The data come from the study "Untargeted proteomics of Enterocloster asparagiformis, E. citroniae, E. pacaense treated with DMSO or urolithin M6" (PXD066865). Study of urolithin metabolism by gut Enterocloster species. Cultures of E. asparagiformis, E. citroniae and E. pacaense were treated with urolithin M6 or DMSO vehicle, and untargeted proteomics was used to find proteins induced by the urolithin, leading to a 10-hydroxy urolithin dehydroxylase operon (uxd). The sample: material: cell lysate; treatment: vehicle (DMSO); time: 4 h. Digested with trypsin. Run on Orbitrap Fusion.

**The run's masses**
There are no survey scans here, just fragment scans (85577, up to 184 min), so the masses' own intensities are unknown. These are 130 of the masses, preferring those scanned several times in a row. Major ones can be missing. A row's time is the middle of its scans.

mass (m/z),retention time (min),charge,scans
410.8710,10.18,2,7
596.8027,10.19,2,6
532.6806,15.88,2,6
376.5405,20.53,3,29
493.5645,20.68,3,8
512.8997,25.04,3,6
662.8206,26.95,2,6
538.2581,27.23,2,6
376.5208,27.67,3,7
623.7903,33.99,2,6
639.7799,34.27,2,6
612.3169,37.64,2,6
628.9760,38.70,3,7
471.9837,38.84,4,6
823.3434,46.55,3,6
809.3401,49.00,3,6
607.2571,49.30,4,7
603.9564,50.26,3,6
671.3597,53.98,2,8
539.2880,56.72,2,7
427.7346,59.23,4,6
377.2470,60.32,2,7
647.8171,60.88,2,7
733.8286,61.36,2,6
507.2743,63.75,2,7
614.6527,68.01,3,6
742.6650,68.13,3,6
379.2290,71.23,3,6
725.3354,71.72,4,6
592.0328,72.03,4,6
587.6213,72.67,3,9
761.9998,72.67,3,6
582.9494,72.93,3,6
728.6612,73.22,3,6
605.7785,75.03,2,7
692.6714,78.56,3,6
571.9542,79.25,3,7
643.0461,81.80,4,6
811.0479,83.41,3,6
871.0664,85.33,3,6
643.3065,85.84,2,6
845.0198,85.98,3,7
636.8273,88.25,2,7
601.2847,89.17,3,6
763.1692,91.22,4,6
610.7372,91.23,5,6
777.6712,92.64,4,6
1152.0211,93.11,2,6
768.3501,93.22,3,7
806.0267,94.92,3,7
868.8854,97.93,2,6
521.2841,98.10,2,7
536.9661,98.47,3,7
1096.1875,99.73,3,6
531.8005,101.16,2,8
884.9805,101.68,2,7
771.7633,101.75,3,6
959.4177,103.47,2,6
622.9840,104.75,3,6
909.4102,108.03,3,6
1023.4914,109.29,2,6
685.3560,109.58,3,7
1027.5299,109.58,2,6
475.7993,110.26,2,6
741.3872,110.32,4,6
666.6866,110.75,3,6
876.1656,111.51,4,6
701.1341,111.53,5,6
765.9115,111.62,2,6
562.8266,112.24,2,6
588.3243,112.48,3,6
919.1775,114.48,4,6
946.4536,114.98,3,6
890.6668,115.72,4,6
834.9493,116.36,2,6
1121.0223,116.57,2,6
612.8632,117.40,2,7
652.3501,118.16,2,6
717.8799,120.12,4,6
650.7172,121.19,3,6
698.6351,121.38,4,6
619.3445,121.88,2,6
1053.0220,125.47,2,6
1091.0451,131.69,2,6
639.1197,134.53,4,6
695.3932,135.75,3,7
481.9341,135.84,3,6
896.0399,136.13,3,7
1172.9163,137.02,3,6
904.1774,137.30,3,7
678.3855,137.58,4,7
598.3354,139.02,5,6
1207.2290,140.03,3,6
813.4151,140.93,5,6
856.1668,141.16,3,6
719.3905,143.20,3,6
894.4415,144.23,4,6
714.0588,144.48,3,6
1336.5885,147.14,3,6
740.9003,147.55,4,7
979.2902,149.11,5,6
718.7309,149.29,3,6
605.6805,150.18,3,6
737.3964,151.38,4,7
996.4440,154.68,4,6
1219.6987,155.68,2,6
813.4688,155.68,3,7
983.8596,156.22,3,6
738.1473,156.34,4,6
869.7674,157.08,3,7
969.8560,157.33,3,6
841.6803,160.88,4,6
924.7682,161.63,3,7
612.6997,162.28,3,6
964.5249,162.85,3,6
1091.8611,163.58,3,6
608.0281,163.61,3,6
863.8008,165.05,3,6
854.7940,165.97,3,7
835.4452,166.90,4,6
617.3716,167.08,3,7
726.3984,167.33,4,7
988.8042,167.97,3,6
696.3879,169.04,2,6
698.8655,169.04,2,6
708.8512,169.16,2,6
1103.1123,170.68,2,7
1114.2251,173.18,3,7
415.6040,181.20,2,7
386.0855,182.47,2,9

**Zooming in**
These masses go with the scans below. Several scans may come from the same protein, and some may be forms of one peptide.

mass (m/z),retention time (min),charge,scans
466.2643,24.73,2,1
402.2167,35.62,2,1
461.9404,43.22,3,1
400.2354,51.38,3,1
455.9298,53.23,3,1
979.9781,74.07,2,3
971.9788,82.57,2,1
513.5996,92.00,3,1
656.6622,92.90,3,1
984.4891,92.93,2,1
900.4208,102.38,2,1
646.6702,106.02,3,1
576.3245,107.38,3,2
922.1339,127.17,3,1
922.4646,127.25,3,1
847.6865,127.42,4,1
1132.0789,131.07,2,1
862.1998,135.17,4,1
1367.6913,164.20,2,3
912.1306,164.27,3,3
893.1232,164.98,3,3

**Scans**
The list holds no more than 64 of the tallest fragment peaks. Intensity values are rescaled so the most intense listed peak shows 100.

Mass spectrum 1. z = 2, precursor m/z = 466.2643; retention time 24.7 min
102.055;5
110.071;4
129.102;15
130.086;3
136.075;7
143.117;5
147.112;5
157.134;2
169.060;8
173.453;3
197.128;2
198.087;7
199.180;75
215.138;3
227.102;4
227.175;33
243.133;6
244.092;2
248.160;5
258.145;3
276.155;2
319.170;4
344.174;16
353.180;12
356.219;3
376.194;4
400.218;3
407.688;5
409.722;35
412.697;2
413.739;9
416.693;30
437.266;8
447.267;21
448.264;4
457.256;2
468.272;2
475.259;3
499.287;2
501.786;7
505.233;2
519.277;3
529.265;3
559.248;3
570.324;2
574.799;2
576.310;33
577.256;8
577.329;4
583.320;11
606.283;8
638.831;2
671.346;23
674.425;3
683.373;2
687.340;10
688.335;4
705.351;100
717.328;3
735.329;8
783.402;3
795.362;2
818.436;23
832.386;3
Match: ILEEGSRK
Confidence: firm, 99%
Protein: Tryptophan--tRNA ligase (trpS, A0ABV1DC81, Enterocloster hominis)
Assignments: imm E (102.055), y1-H2O (129.102), y1-NH3 (130.086), y1 (147.112), a2 (199.180), int. LE-CO (215.138), b2 (227.175), int. LE (243.133), y6-H2O^2 (344.174), y6^2 (353.180), b3 (356.219), y7^2 (409.722), y4 (447.267), p-H2O^2 (457.256), y5 (576.310), y6-H2O (687.340), y6 (705.351), y7 (818.436)
Looks chimeric with: VPETESGGR [z=2] - b2 (197.128), y4 (376.194), y5 (505.233), y6 (606.283), y7 (735.329)

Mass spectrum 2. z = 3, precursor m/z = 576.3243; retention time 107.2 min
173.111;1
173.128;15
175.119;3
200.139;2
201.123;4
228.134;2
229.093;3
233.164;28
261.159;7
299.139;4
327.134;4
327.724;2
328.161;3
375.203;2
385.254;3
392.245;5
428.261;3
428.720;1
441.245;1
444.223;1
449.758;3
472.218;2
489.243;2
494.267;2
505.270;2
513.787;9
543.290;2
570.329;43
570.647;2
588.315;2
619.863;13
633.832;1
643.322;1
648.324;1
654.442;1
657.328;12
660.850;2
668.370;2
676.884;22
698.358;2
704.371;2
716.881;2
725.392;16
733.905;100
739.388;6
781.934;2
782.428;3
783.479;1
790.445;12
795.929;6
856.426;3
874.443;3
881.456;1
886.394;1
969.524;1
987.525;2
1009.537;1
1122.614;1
Match: FLNNVLQDELRPIR
Confidence: firm, 99%
Protein: Tryptophan--tRNA ligase (trpS, A0ABV1DC81, Enterocloster hominis)
Assignments: y1 (175.119), int. LN-CO (200.139), int. LN (228.134), int. NN (229.093), a2 (233.164), b2 (261.159), y5^2 (327.724), int. NNV (328.161), b3 (375.203), y3 (385.254), y6^2 (392.245), y7-NH3^2 (441.245), y7^2 (449.758), b4-NH3 (472.218), b4 (489.243), y8-NH3^2 (505.270), y8^2 (513.787), y9^2 (570.329), p-NH3^3 (570.647), b5 (588.315), y10^2 (619.863), y5 (654.442), y11-NH3^2 (668.370), y11^2 (676.884), y12-NH3^2 (725.392), y12^2 (733.905), y13-NH3^2 (781.934), y6 (783.479), y13^2 (790.445), y8-NH3 (1009.537), y9-NH3 (1122.614)

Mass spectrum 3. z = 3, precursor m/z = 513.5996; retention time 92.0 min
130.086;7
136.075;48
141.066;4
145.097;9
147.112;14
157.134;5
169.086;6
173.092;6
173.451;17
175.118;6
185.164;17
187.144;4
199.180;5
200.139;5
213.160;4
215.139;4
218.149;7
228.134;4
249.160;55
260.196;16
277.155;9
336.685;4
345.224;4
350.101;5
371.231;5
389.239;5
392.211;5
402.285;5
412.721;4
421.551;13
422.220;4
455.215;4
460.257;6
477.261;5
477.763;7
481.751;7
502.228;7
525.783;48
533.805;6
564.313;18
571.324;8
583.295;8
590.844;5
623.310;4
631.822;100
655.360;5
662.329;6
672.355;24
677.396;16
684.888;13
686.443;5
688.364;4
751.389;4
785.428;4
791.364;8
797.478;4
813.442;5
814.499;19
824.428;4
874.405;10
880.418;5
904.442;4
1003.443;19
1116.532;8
Match: YLPDYRNLDELK
Confidence: firm, 99%
Protein: Tryptophan--tRNA ligase (trpS, A0ABV1DC81, Enterocloster hominis)
Assignments: y1-NH3 (130.086), imm Y (136.075), y1 (147.112), int. NL-CO (200.139), int. NL (228.134), a2 (249.160), y2 (260.196), b2 (277.155), y3-H2O (371.231), y3 (389.239), y10^3 (421.551), y8^2 (525.783), y9^2 (583.295), y10-NH3^2 (623.310), y10^2 (631.822), y11^2 (688.364), b6-NH3 (791.364)

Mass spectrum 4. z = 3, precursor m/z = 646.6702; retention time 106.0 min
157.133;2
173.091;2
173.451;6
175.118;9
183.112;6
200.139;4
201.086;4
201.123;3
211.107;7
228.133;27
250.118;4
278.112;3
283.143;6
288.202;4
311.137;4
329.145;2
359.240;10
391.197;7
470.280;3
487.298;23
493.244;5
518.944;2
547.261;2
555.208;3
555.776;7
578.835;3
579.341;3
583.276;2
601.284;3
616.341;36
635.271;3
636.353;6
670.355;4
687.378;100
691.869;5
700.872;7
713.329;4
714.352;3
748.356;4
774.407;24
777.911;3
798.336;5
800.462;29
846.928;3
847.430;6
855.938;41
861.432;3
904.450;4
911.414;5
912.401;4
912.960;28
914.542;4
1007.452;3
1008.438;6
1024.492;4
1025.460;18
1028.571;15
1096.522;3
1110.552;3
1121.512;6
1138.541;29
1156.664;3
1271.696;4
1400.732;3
Match: INYFEDKDLIAEQALR
Confidence: firm, 99%
Protein: a variant or close relative of Tryptophan--tRNA ligase (trpS, A0ABV1DC81, Enterocloster hominis)
Assignments: int. AE-CO (173.091), y1 (175.118), a2 (200.139), int. AE (201.086), b2-NH3 (211.107), b2 (228.133), int. NY-CO (250.118), int. NY (278.112), int. YF-CO (283.143), y2 (288.202), int. YF (311.137), int. AEQ (329.145), y3 (359.240), b3 (391.197), y4 (487.298), int. YFED (555.208), y10^2 (578.835), y10^2 iso1 (579.341), y5 (616.341), y11^2 (636.353), y6-NH3 (670.355), y6 (687.378), y12-H2O^2 (691.869), y12^2 (700.872), y13^2 (774.407), y7 (800.462), y14-H2O^2 (846.928), y14-NH3^2 (847.430), y14^2 (855.938), y15-NH3^2 (904.450), y15^2 (912.960), b8-H2O (1007.452), b8-NH3 (1008.438), b8 (1025.460), y9 (1028.571), a9 (1110.552), b9-NH3 (1121.512), b9 (1138.541), y10 (1156.664), y11 (1271.696), y12 (1400.732)

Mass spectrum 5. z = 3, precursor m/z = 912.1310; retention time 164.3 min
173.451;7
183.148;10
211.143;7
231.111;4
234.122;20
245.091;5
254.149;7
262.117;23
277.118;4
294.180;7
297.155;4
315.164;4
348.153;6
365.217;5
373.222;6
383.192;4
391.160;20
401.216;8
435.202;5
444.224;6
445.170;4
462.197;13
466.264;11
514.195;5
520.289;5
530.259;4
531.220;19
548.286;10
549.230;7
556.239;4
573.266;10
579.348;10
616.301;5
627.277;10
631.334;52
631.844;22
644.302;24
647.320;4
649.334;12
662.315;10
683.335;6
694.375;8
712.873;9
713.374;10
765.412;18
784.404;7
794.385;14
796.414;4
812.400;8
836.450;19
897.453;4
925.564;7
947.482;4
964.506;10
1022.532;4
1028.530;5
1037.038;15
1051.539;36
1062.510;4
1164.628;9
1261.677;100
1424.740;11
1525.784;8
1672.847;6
Match: NFEASIPVGFFTYPISQAADITAFK
Confidence: firm, 99%
Protein: a variant or close relative of Tryptophan--tRNA ligase (trpS, A0ABV1DC81, Enterocloster hominis)
Assignments: int. IP-CO (183.148), int. IP (211.143), a2 (234.122), b2-NH3 (245.091), int. PVG (254.149), b2 (262.117), int. FE (277.118), y2 (294.180), int. FEA (348.153), y3 (365.217), b3 (391.160), int. PVGF (401.216), b4-NH3 (445.170), b4 (462.197), y4 (466.264), b5-H2O (531.220), int. PVGFF (548.286), b5 (549.230), y5 (579.348), b6-H2O (644.302), int. PVGFFT (649.334), b6 (662.315), y6 (694.375), y13^2 (712.873), y13^2 iso1 (713.374), y7 (765.412), y8 (836.450), y9-NH3 (947.482), y9 (964.506), y19-NH3^2 (1028.530), y19^2 (1037.038), y10 (1051.539), y11 (1164.628), y12 (1261.677), y13 (1424.740), y14 (1525.784), y15 (1672.847)

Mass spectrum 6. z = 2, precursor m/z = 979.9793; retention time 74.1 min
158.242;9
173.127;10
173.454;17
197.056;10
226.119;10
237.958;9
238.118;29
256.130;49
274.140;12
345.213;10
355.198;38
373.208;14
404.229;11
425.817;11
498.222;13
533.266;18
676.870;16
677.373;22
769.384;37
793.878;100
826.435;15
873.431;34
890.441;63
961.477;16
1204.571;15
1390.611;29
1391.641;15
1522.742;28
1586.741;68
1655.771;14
Match: ATTVPVGEDQAPM(+15.99)IEQTR
Confidence: good, 90%
Protein: Tryptophan--tRNA ligase (trpS, A0ABV1DC81, Enterocloster hominis)
Assignments: b3-H2O (256.130), b3 (274.140), a4 (345.213), b4-H2O (355.198), b4 (373.208), y3 (404.229), int. PVGED (498.222), y4 (533.266), y14^2 (793.878), y7 (890.441), y8 (961.477), y10 (1204.571), y12 (1390.611), y14-CH4SO (1522.742), y14 (1586.741)

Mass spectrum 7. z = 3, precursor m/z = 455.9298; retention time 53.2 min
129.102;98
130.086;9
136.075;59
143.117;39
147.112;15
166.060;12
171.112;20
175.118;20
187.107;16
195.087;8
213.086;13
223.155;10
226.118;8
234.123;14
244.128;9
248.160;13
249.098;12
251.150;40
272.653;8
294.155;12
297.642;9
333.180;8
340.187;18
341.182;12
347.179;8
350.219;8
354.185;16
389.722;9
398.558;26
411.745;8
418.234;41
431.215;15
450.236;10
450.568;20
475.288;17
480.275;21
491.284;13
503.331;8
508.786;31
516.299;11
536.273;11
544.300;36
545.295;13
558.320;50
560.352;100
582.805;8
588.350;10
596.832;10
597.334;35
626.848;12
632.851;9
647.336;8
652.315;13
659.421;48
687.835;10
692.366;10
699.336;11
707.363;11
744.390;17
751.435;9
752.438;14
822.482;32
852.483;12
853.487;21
Match: LHVGHYVGSLKR
Confidence: firm, 99%
Protein: Tryptophan--tRNA ligase (trpS, A0ABV1DC81, Enterocloster hominis)
Assignments: imm Y (136.075), y1 (175.118), int. GH (195.087), a2 (223.155), int. VGS-H2O (226.118), int. VGS (244.128), b2 (251.150), b5^2 (272.653), int. HVG (294.155), b3 (350.219), b6^2 (354.185), y7^2 (411.745), y11^3 (418.234), int. HVGH (431.215), y8^2 (480.275), y4 (503.331), y9^2 (508.786), b5 (544.300), y10^2 (558.320), y5 (560.352), y11^2 (626.848), y6 (659.421), b6 (707.363), y7 (822.482)

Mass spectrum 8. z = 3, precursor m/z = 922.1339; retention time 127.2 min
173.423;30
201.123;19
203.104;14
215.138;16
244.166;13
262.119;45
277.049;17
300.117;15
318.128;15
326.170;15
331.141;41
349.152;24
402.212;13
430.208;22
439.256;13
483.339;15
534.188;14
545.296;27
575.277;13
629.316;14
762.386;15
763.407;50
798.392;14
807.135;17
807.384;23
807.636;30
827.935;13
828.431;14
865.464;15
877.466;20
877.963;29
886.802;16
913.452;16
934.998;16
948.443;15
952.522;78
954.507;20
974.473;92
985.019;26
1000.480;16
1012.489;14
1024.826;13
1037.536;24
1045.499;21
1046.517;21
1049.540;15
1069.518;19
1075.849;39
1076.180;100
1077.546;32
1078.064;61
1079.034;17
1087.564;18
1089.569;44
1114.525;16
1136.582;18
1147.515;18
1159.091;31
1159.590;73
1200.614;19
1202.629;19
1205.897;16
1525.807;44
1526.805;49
Match: FNSVYGETLVEPDILLPDNKAC[+58.0055]LR
Confidence: good, 90%
Protein: Tryptophan--tRNA ligase (trpS, A0ABV1DC81, Enterocloster hominis)
Assignments: b2 (262.119), int. VEP (326.170), b3-H2O (331.141), b3 (349.152), b4-H2O (430.208), int. LVEP (439.256), y6 (762.386), y13^2 (763.407), y14^2 (827.935), y14^2 iso1 (828.431), y15^2 (877.466), y15^2 iso1 (877.963), y8 (974.473), y9 (1087.564), y20^2 (1159.091), y20^2 iso1 (1159.590), y13 (1525.807), y13 iso1 (1526.805)

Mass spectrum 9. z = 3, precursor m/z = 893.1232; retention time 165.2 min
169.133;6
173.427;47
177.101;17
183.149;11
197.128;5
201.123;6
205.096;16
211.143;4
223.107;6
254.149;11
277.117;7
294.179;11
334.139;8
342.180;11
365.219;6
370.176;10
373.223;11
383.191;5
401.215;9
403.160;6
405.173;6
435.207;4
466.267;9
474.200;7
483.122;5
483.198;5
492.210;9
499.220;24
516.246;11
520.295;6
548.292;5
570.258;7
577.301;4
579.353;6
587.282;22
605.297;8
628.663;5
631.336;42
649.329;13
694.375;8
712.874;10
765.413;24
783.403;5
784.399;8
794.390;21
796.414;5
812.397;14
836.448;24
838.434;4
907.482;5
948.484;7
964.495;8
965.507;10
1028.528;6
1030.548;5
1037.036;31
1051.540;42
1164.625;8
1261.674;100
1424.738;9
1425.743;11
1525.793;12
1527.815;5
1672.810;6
Match: GFEASIPVGFFTYPISQAADITAFK
Confidence: firm, 99%
Protein: Tryptophan--tRNA ligase (trpS, A0ABV1DC81, Enterocloster hominis)
Assignments: int. PV-CO (169.133), a2 (177.101), int. IP-CO (183.149), int. PV (197.128), int. SI (201.123), b2 (205.096), int. IP (211.143), int. PVG (254.149), int. FE (277.117), y2 (294.179), b3 (334.139), y3 (365.219), int. PVGF (401.215), b4 (405.173), y4 (466.267), b5-H2O (474.200), b5 (492.210), a6 (577.301), y5 (579.353), b6-H2O (587.282), b6 (605.297), y12^2 (631.336), int. PVGFFT (649.329), y6 (694.375), y13^2 (712.874), y7 (765.413), b8-H2O (783.403), y8 (836.448), y9 (964.495), y19-NH3^2 (1028.528), y19^2 (1037.036), y10 (1051.540), y11 (1164.625), y12 (1261.674), y13 (1424.738), y13 iso1 (1425.743), y14 (1525.793)

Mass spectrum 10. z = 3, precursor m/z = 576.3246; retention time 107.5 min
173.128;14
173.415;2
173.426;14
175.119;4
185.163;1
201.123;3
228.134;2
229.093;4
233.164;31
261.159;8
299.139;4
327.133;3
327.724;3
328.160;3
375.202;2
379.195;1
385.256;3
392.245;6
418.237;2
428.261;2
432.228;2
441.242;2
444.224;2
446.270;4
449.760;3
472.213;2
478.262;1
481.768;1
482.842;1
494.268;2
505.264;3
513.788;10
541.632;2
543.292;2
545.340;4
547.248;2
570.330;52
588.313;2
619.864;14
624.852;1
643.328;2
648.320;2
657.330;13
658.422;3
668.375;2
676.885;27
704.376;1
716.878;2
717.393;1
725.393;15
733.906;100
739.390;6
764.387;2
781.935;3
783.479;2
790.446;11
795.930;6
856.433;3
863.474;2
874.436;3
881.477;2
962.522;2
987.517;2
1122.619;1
Same precursor as scan 2 and at about the same time. The peaks in common include that scan's y6^2, y7^2, y8^2, y9^2, y10^2, y11^2, y12^2 and y13^2.
Match: FLNNVLQDELRPIR
Confidence: firm, 99%
Protein: Tryptophan--tRNA ligase (trpS, A0ABV1DC81, Enterocloster hominis)
Assignments: y1 (175.119), int. LN (228.134), int. NN (229.093), a2 (233.164), b2 (261.159), y5^2 (327.724), int. NNV (328.160), b3 (375.202), y3 (385.256), y6^2 (392.245), y7-NH3^2 (441.242), y7^2 (449.760), b4-NH3 (472.213), y8^2 (513.788), y9^2 (570.330), b5 (588.313), y10^2 (619.864), y11-NH3^2 (668.375), y11^2 (676.885), y12-NH3^2 (725.393), y12^2 (733.906), y13-NH3^2 (781.935), y6 (783.479), y13^2 (790.446), y7-NH3 (881.477), y9-NH3 (1122.619)

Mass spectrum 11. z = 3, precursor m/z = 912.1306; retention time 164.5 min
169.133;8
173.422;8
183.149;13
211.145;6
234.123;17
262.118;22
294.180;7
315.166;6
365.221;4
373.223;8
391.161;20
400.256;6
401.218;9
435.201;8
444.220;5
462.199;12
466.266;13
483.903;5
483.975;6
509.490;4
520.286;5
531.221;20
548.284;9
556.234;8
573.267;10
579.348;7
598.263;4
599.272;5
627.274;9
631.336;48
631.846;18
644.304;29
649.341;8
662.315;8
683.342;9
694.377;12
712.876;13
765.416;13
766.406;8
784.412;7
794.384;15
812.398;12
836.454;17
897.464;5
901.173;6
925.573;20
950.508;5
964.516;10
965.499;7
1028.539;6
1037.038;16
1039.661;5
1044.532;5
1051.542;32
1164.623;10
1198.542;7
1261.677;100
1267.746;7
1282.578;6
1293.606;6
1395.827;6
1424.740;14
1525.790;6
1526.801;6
Same precursor as scan 5 and at about the same time. Shared peaks include that scan's y9, y10, y11, y12, y13, y13^2, y14 and y19^2.
Match: NFEASIPVGFFTYPISQAADITAFK
Confidence: firm, 99%
Protein: a variant or close relative of Tryptophan--tRNA ligase (trpS, A0ABV1DC81, Enterocloster hominis)
Assignments: int. IP-CO (183.149), int. IP (211.145), a2 (234.123), b2 (262.118), y2 (294.180), y3 (365.221), b3 (391.161), int. PVGF (401.218), b4 (462.199), y4 (466.266), b5-H2O (531.221), int. PVGFF (548.284), y5 (579.348), y12^2 (631.336), b6-H2O (644.304), b6 (662.315), y6 (694.377), y13^2 (712.876), y7 (765.416), y8 (836.454), y9 (964.516), y19^2 (1037.038), y10 (1051.542), y11 (1164.623), y12 (1261.677), b12-NH3 (1293.606), y13 (1424.740), y14 (1525.790), y14 iso1 (1526.801)

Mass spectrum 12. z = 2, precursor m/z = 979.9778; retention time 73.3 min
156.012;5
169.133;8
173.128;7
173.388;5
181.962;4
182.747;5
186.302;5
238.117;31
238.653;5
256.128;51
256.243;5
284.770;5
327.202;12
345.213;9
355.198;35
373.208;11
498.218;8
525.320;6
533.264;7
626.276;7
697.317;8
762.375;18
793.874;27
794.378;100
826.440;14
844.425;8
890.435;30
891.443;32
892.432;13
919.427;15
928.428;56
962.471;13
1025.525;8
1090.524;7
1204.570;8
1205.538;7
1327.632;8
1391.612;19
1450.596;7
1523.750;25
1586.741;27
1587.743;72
The same precursor as scan 6. Shared peaks include scan 6's b4, y4, y7, y14 and y14^2.
Match: ATTVPVGEDQAPM(+15.99)IEQTR
Confidence: tentative, 60%
Protein: Tryptophan--tRNA ligase (trpS, A0ABV1DC81, Enterocloster hominis), if the peptide is right
Assignments: b3-H2O (256.128), a4 (345.213), b4-H2O (355.198), b4 (373.208), int. PVGED (498.218), y4 (533.264), int. PVGEDQ (626.276), y14^2 (793.874), y7-CH4SO (826.440), y7 (890.435), y7 iso1 (891.443), y14 (1586.741)

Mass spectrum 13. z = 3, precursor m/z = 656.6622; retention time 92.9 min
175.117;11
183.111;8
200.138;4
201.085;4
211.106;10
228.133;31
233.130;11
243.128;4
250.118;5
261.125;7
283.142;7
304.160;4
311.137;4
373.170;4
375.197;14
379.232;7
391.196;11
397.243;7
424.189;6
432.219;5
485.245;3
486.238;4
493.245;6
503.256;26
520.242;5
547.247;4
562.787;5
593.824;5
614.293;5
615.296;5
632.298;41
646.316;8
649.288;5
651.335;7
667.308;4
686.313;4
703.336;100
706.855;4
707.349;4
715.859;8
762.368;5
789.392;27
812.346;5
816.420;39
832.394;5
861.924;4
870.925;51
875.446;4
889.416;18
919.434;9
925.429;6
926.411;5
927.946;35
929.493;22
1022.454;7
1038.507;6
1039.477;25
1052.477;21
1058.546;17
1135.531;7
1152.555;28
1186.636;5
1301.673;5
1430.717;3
Match: INYFEDKELIAEQAER
Confidence: firm, 99%
Protein: Tryptophan--tRNA ligase (trpS, A0ABV1DC81, Enterocloster hominis)
Assignments: y1 (175.117), a2 (200.138), int. AE (201.085), b2-NH3 (211.106), b2 (228.133), y4-H2O^2 (243.128), int. YF-CO (283.142), y2 (304.160), int. YF (311.137), int. EDK (373.170), y3 (375.197), b3 (391.196), y4-H2O (485.245), y4 (503.256), b8^2 (520.242), y10^2 (593.824), y5-H2O (614.293), y5 (632.298), y11^2 (651.335), b5 (667.308), y6-NH3 (686.313), y6 (703.336), y12-H2O^2 (706.855), y12-NH3^2 (707.349), y12^2 (715.859), y13^2 (789.392), y7 (816.420), y14-H2O^2 (861.924), y14^2 (870.925), y15-NH3^2 (919.434), y15^2 (927.946), b8-NH3 (1022.454), b8 (1039.477), y9 (1058.546), b9-NH3 (1135.531), b9 (1152.555), y10 (1186.636), y11 (1301.673), y12 (1430.717)
Looks chimeric with: M(+15.99)LYGWVDAGER [z=2] - b2 (261.125), b3 (424.189), y4 (432.219), y5 (547.247), y6 (646.316), y7 (832.394), y8 (889.416), y9 (1052.477)

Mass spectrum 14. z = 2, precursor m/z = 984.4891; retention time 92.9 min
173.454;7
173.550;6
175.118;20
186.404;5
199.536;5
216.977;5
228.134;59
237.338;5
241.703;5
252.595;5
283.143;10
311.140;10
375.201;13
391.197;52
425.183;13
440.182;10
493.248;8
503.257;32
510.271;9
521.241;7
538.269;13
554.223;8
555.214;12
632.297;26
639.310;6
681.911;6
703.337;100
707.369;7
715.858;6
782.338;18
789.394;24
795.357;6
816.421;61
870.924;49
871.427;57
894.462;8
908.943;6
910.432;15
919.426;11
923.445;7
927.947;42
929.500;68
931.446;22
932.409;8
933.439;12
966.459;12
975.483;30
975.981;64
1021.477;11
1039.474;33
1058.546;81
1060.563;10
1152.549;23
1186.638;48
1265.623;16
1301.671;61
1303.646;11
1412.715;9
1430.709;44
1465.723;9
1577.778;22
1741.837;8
The same neutral mass as scan 13, at another charge and at about the same time. Shared peaks include scan 13's y9, y10, y11, y12, y12^2, y13^2, y14^2 and y15^2.
Match: INYFEDKELIAEQAER
Confidence: firm, 99%
Protein: Tryptophan--tRNA ligase (trpS, A0ABV1DC81, Enterocloster hominis)
Assignments: y1 (175.118), b2 (228.134), int. YF-CO (283.143), int. YF (311.140), y3 (375.201), b3 (391.197), int. NYF (425.183), int. YFE (440.182), y4 (503.257), a4 (510.271), b4-NH3 (521.241), b4 (538.269), int. NYFE (554.223), y5 (632.297), y6 (703.337), y12^2 (715.858), b6 (782.338), y13^2 (789.394), y7 (816.421), y14^2 (870.924), y14^2 iso1 (871.427), b7 (910.432), y15-NH3^2 (919.426), y15^2 (927.947), y8 (929.500), p-H2O^2 (975.483), p-NH3^2 (975.981), b8 (1039.474), y9 (1058.546), b9 (1152.549), y10 (1186.638), y11 (1301.671), y12 (1430.709), b12 (1465.723), y13 (1577.778)

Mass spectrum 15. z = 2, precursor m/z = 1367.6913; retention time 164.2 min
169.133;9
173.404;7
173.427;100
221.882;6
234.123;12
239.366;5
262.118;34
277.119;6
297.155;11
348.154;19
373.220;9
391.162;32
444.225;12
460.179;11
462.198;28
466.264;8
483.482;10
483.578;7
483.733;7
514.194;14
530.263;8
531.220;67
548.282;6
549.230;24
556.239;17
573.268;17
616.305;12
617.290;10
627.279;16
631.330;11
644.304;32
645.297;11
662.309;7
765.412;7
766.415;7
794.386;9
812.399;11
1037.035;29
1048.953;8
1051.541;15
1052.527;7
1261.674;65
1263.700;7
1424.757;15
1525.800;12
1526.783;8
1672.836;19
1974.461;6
The same neutral mass as scan 11, at another charge and at about the same time. The peaks in common include that scan's b4, b6, y4, y7, y10, y12, y14 and y19^2.
Match: NFEASIPVGFFTYPISQAADITAFK
Confidence: firm, 99%
Protein: a variant or close relative of Tryptophan--tRNA ligase (trpS, A0ABV1DC81, Enterocloster hominis)
Assignments: a2 (234.123), b2 (262.118), int. FE (277.119), int. FEA (348.154), b3 (391.162), b4 (462.198), y4 (466.264), b5-H2O (531.220), int. PVGFF (548.282), b5 (549.230), b6-H2O (644.304), b6 (662.309), y7 (765.412), y19^2 (1037.035), y10 (1051.541), y12 (1261.674), y14 (1525.800), y15 (1672.836)

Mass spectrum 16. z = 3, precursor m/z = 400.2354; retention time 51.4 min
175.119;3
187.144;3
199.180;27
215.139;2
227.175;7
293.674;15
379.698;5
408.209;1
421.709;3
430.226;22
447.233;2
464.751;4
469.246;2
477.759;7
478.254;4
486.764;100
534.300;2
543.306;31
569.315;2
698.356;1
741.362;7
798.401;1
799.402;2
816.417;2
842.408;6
Match: IILTGDRPTGR
Confidence: firm, 99%
Protein: Tryptophan--tRNA ligase (trpS, A0ABV1DC81, Enterocloster hominis)
Assignments: y1 (175.119), int. LT-CO (187.144), a2 (199.180), int. LT (215.139), b2 (227.175), y5^2 (293.674), y7^2 (379.698), y8-NH3^2 (421.709), y8^2 (430.226), y9-H2O^2 (477.759), y9-NH3^2 (478.254), y9^2 (486.764), y10-H2O^2 (534.300), y10^2 (543.306), y5-NH3 (569.315), y7-NH3 (741.362), y8-NH3 (842.408)

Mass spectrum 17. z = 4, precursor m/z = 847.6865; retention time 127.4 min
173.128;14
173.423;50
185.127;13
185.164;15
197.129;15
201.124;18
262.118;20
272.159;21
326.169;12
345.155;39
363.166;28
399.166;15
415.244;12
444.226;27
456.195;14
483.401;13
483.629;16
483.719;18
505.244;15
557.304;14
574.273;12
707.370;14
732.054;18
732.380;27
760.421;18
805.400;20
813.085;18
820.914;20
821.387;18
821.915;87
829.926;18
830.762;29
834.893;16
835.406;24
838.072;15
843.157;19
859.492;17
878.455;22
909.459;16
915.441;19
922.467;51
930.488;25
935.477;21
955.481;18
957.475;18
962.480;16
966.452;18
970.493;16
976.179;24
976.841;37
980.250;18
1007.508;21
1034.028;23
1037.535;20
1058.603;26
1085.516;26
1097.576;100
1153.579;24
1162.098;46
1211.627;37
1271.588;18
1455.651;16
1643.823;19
Match: FNTVYGGNLVEPDILLPDNKAC[+58.0055]LRLPGTDGK
Confidence: good, 90%
Protein: a variant or close relative of Tryptophan--tRNA ligase (trpS, A0ABV1DC81, Enterocloster hominis)
Assignments: b2 (262.118), int. VEP (326.169), b3-H2O (345.155), b3 (363.166), b4-H2O (444.226), y6 (574.273), y13-NH3^2 (707.370), y20^3 (732.054), y15^2 (821.915), y16^2 (878.455), b9 (966.452), y27^3 (976.179), y20^2 (1097.576), y21-NH3^2 (1153.579), y21^2 (1162.098), y22^2 (1211.627)

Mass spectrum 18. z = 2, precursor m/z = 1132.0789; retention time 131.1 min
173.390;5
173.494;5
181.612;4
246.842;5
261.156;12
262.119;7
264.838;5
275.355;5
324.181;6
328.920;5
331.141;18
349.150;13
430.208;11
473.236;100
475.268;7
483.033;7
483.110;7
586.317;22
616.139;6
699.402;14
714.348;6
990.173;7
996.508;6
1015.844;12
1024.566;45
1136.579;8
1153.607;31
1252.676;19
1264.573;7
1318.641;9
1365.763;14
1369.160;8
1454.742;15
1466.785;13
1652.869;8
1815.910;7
Compared with scan 8, the neutral mass is about 501.24 Da lighter. The peaks in common include that scan's b2 and b3. Shifted by that mass: that scan's y6 to 261.156 (y2 here), y8 to 473.236 (y4 here), y9 to 586.317 (y5 here), y13 to 1024.566 (y9 here).
Match: FNSVYGETLVEPDILLPDNK
Confidence: firm, 99%
Protein: Tryptophan--tRNA ligase (trpS, A0ABV1DC81, Enterocloster hominis)
Assignments: y2 (261.156), b2 (262.119), b3-H2O (331.141), b3 (349.150), b4-H2O (430.208), y4 (473.236), y5 (586.317), y6 (699.402), y9 (1024.566), y10-NH3 (1136.579), y10 (1153.607), y11 (1252.676), b12-H2O (1318.641), y12 (1365.763), y15 (1652.869)

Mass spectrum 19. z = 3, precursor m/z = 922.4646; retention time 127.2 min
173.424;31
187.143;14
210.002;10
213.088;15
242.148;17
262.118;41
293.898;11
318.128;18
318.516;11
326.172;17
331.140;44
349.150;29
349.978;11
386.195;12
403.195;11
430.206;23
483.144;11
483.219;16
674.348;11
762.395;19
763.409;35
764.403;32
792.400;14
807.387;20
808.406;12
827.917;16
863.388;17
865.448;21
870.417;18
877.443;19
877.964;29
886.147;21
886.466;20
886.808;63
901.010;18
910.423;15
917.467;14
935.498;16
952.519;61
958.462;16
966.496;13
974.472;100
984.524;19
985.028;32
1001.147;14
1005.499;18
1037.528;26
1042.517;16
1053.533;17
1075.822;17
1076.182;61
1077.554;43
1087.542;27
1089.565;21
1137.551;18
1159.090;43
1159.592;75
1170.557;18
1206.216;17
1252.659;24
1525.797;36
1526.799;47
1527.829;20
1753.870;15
Match: FNSVYGETLVEPDILLPDNKAC[+58.0055]LR isolated at M+1
Confidence: good, 90%
Protein: Tryptophan--tRNA ligase (trpS, A0ABV1DC81, Enterocloster hominis)
Assignments: b2 (262.118), int. VEP (326.172), b3-H2O (331.140), b3 (349.150), b4-H2O (430.206), y6 (762.395), y13^2 (763.409), y14^2 (827.917), y8 (974.472), y17^2 (984.524), y17^2 iso1 (985.028), y19^2 (1077.554), y9 (1087.542), y20^2 (1159.090), y20^2 iso1 (1159.592), y13 (1525.797), y13 iso1 (1526.799)

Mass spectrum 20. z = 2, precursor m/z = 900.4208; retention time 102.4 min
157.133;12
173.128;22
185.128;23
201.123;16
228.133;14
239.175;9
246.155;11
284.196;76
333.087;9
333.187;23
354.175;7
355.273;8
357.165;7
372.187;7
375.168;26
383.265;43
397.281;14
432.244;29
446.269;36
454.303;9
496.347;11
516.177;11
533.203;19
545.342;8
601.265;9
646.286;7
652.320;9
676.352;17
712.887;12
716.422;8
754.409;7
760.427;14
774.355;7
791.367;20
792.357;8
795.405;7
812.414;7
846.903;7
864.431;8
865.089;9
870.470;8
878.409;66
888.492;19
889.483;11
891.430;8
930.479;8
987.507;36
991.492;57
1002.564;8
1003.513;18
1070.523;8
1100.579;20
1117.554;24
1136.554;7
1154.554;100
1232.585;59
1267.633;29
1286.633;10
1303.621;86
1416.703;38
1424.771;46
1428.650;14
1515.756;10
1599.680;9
Match: SLGNC[+58.0055]IYLSDTEAEVK
Confidence: good, 90%
Protein: Tryptophan--tRNA ligase (trpS, A0ABV1DC81, Enterocloster hominis)
Assignments: a2 (173.128), b2 (201.123), int. GNC[+58.0055] (333.087), b4-H2O (354.175), b4 (372.187), b5-NH3 (516.177), b5 (533.203), b6 (646.286), y6 (676.352), y7-NH3 (774.355), y7 (791.367), y8 (878.409), y9 (991.492), y10-H2O (1136.554), y10 (1154.554), y11 (1267.633), y12 (1428.650)
Looks chimeric with: ALVVLADNDQNTVLSAR [z=2] - b2 (185.128), y2 (246.155), b3 (284.196), y3 (333.187), b4 (383.265), y4 (446.269), b5 (496.347), y5 (545.342), y7 (760.427), y8 (888.492), y9 (1003.513), y10 (1117.554), y11 (1232.585), y12 (1303.621), y13 (1416.703)

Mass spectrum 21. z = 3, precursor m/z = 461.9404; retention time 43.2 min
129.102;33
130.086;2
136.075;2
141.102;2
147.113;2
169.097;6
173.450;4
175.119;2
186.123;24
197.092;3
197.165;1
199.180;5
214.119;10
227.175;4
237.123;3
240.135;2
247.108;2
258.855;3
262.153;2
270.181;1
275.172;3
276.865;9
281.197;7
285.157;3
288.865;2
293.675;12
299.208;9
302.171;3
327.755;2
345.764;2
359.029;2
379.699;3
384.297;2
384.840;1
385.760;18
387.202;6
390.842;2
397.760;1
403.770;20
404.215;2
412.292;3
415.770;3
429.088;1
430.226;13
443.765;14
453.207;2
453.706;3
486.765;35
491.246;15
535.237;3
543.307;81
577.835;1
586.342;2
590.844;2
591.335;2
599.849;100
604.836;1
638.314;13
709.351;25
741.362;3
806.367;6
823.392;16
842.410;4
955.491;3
Against scan 16, the neutral mass is about 185.12 Da heavier. Recurring here: that scan's y1, y5^2, y7^2, y8^2, y9^2 and y10^2. Shifted by that mass: that scan's b2 to 412.292 (b4 here).
Match: GKIILTGDRPTGR
Confidence: firm, 99%
Protein: Tryptophan--tRNA ligase (trpS, A0ABV1DC81, Enterocloster hominis)
Assignments: b3-H2O^2 (141.102), b2-NH3 (169.097), y1 (175.119), b2 (186.123), int. II-CO (199.180), int. II (227.175), b3-H2O (281.197), y5^2 (293.675), b3 (299.208), y7^2 (379.699), a4 (384.297), b4 (412.292), y8^2 (430.226), y9^2 (486.765), y10^2 (543.307), y5 (586.342), y11-H2O^2 (590.844), y11-NH3^2 (591.335), y11^2 (599.849), y7-NH3 (741.362), y8-NH3 (842.410), y9-NH3 (955.491)
Looks chimeric with: VNAFSEGAK [z=2] - y1 (147.113), b2 (214.119), y3 (275.172), b3 (285.157), y4 (404.215), y5 (491.246), y6 (638.314), y7 (709.351), y8 (823.392)

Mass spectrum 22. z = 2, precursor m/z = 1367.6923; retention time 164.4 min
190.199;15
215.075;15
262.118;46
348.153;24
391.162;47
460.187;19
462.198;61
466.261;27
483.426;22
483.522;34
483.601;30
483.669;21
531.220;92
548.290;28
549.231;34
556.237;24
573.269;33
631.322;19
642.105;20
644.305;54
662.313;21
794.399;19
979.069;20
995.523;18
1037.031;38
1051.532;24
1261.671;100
Same neutral mass as scan 11, in a different charge state and at about the same time. Recurring here: that scan's b2, b3, b4, b6, y4, y10, y12 and y19^2.
Match: NFEASIPVGFFTYPISQAADITAFK
Confidence: good, 90%
Protein: a variant or close relative of Tryptophan--tRNA ligase (trpS, A0ABV1DC81, Enterocloster hominis)
Assignments: b2 (262.118), int. FEA (348.153), b3 (391.162), b4 (462.198), y4 (466.261), b5-H2O (531.220), b5 (549.231), b6-H2O (644.305), b6 (662.313), y19^2 (1037.031), y10 (1051.532), y12 (1261.671)

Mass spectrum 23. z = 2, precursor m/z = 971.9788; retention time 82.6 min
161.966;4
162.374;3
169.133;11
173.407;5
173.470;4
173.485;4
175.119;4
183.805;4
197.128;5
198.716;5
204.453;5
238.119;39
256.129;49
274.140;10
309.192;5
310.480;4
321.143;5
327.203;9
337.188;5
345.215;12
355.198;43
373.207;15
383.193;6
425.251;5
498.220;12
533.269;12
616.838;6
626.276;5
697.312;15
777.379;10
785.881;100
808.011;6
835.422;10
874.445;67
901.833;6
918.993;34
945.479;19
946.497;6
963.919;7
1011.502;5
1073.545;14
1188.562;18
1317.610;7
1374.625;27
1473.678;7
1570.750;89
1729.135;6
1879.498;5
Relative to scan 6, this peptide measures about 16.00 Da lighter. Shared peaks include that scan's b3, b4 and y4. Shifted by that mass: scan 6's y7 to 874.445, y8 to 945.479, y10 to 1188.562, y12 to 1374.625, y14 to 1570.750.
Match: ATTVPVGEDQAPMIEQTR
Confidence: firm, 99%
Protein: Tryptophan--tRNA ligase (trpS, A0ABV1DC81, Enterocloster hominis)
Assignments: int. VP-CO (169.133), y1 (175.119), int. VP (197.128), b3-H2O (256.129), b3 (274.140), a4 (345.215), b4-H2O (355.198), b4 (373.207), int. PVGE (383.193), int. PVGED (498.220), y4 (533.269), int. PVGEDQ (626.276), y6 (777.379), y14^2 (785.881), y15^2 (835.422), y7 (874.445), y8 (945.479), y9 (1073.545), y10 (1188.562), y11 (1317.610), y12 (1374.625), y13 (1473.678), y14 (1570.750)

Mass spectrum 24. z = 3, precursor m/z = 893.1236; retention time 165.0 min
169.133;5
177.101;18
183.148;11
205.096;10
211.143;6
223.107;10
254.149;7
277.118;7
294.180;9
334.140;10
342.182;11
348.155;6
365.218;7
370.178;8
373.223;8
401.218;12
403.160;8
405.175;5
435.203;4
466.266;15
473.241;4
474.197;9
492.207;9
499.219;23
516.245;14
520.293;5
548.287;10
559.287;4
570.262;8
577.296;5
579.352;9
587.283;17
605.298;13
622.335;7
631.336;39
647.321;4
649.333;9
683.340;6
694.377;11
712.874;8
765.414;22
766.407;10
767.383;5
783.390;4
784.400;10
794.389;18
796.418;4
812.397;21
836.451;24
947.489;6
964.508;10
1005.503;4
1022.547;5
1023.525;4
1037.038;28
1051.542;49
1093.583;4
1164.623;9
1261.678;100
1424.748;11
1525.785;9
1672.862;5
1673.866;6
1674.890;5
Same precursor as scan 9 and at about the same time. Recurring here: that scan's y10, y11, y12, y12^2, y13, y13^2, y14 and y19^2.
Match: GFEASIPVGFFTYPISQAADITAFK
Confidence: firm, 99%
Protein: Tryptophan--tRNA ligase (trpS, A0ABV1DC81, Enterocloster hominis)
Assignments: a2 (177.101), int. IP-CO (183.148), b2 (205.096), int. IP (211.143), int. PVG (254.149), int. FE (277.118), y2 (294.180), b3 (334.140), int. FEA (348.155), y3 (365.218), int. PVGF (401.218), b4 (405.175), y4 (466.266), b5-H2O (474.197), b5 (492.207), int. PVGFF (548.287), a6 (577.296), y5 (579.352), b6-H2O (587.283), b6 (605.298), y12-H2O^2 (622.335), y12^2 (631.336), int. PVGFFT (649.333), y6 (694.377), y13^2 (712.874), y7 (765.414), y8 (836.451), y9-NH3 (947.489), y9 (964.508), b10 (1005.503), y19^2 (1037.038), y10 (1051.542), y20^2 (1093.583), y11 (1164.623), y12 (1261.678), y13 (1424.748), y14 (1525.785), y15 (1672.862), y15 iso1 (1673.866)

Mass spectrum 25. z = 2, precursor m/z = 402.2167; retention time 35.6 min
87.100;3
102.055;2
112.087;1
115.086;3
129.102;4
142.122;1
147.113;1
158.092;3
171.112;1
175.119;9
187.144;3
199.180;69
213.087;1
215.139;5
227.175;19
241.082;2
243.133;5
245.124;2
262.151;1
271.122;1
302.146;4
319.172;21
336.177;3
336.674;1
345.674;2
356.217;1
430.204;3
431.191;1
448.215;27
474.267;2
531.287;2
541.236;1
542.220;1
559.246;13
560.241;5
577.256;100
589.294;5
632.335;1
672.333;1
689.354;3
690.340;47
Relative to scan 1, this peptide measures about 128.10 Da lighter. The peaks in common include scan 1's b2 and b3. Shifted by that mass, divided by the ion's charge: scan 1's y4 to 319.172 (y3 here), y5 to 448.215 (y4 here), y6 to 577.256 (y5 here), y7 to 690.340 (y6 here), y7^2 to 345.674 (y6^2 here).
Match: ILEEGSR
Confidence: good, 95%
Protein: Tryptophan--tRNA ligase (trpS, A0ABV1DC81, Enterocloster hominis)
Assignments: imm E (102.055), imm R-NH3 (112.087), y1-NH3 (158.092), y1 (175.119), a2 (199.180), int. LE-CO (215.139), b2 (227.175), int. LE (243.133), y2-NH3 (245.124), y2 (262.151), y3-NH3 (302.146), y3 (319.172), y6^2 (345.674), b3 (356.217), y4-H2O (430.204), y4-NH3 (431.191), y4 (448.215), y5-H2O (559.246), y5 (577.256), y6-H2O (672.333), y6 (690.340)

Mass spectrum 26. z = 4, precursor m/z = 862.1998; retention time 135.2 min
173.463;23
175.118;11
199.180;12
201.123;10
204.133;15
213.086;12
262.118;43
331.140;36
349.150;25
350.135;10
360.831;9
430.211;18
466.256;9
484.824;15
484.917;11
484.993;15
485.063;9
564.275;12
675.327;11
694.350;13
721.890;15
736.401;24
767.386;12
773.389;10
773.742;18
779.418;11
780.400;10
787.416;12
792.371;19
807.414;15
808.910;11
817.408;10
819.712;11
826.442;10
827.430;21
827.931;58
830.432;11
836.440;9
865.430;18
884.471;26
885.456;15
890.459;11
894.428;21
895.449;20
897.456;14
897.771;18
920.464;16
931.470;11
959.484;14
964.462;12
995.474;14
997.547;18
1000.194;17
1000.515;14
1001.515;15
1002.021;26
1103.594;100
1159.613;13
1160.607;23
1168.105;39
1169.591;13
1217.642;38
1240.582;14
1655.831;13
Match: FNSVYGETLVEPDILLPDNKAC[+58.0055]LRLPGIDGK isolated at M+1
Confidence: good, 90%
Protein: Tryptophan--tRNA ligase (trpS, A0ABV1DC81, Enterocloster hominis)
Assignments: y2 (204.133), b2 (262.118), b3-H2O (331.140), b3 (349.150), int. YGE (350.135), b4-H2O (430.211), y13^2 (721.890), y15^2 (827.931), y16^2 (884.471), y18^2 (997.547), y20^2 (1103.594), y21-NH3^2 (1159.613), y21^2 (1168.105), y22^2 (1217.642)

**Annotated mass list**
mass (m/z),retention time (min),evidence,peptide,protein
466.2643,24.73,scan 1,ILEEGSRK,trpS
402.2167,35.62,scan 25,ILEEGSR,trpS
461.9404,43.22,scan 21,GKIILTGDRPTGR,trpS
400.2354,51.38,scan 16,IILTGDRPTGR,trpS
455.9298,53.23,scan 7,LHVGHYVGSLKR,trpS
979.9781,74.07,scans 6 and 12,ATTVPVGEDQAPM(+15.99)IEQTR,trpS
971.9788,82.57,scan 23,ATTVPVGEDQAPMIEQTR,trpS
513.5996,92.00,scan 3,YLPDYRNLDELK,trpS
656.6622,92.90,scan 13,INYFEDKELIAEQAER,trpS
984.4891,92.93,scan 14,INYFEDKELIAEQAER,trpS
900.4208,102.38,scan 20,SLGNC[+58.0055]IYLSDTEAEVK,trpS
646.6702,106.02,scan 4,INYFEDKDLIAEQALR,a variant or close relative of trpS
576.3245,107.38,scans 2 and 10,FLNNVLQDELRPIR,trpS
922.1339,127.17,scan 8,FNSVYGETLVEPDILLPDNKAC[+58.0055]LR,trpS
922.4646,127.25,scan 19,FNSVYGETLVEPDILLPDNKAC[+58.0055]LR isolated at M+1,trpS
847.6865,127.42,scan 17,FNTVYGGNLVEPDILLPDNKAC[+58.0055]LRLPGTDGK,a variant or close relative of trpS
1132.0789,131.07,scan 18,FNSVYGETLVEPDILLPDNK,trpS
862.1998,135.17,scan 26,FNSVYGETLVEPDILLPDNKAC[+58.0055]LRLPGIDGK isolated at M+1,trpS
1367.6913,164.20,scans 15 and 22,NFEASIPVGFFTYPISQAADITAFK,a variant or close relative of trpS
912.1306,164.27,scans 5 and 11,NFEASIPVGFFTYPISQAADITAFK,a variant or close relative of trpS
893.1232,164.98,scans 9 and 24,GFEASIPVGFFTYPISQAADITAFK,trpS

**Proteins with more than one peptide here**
- Scans 1, 2, 3, 4, 5, 6, 7, 8, 9, 10, 11, 13, 14, 15, 16, 17, 18, 19, 20, 21, 22, 23, 24, 25 and 26: 17 peptides of Tryptophan--tRNA ligase (trpS, A0ABV1DC81, Enterocloster hominis) or of its close relatives. Scan 12 may belong here too.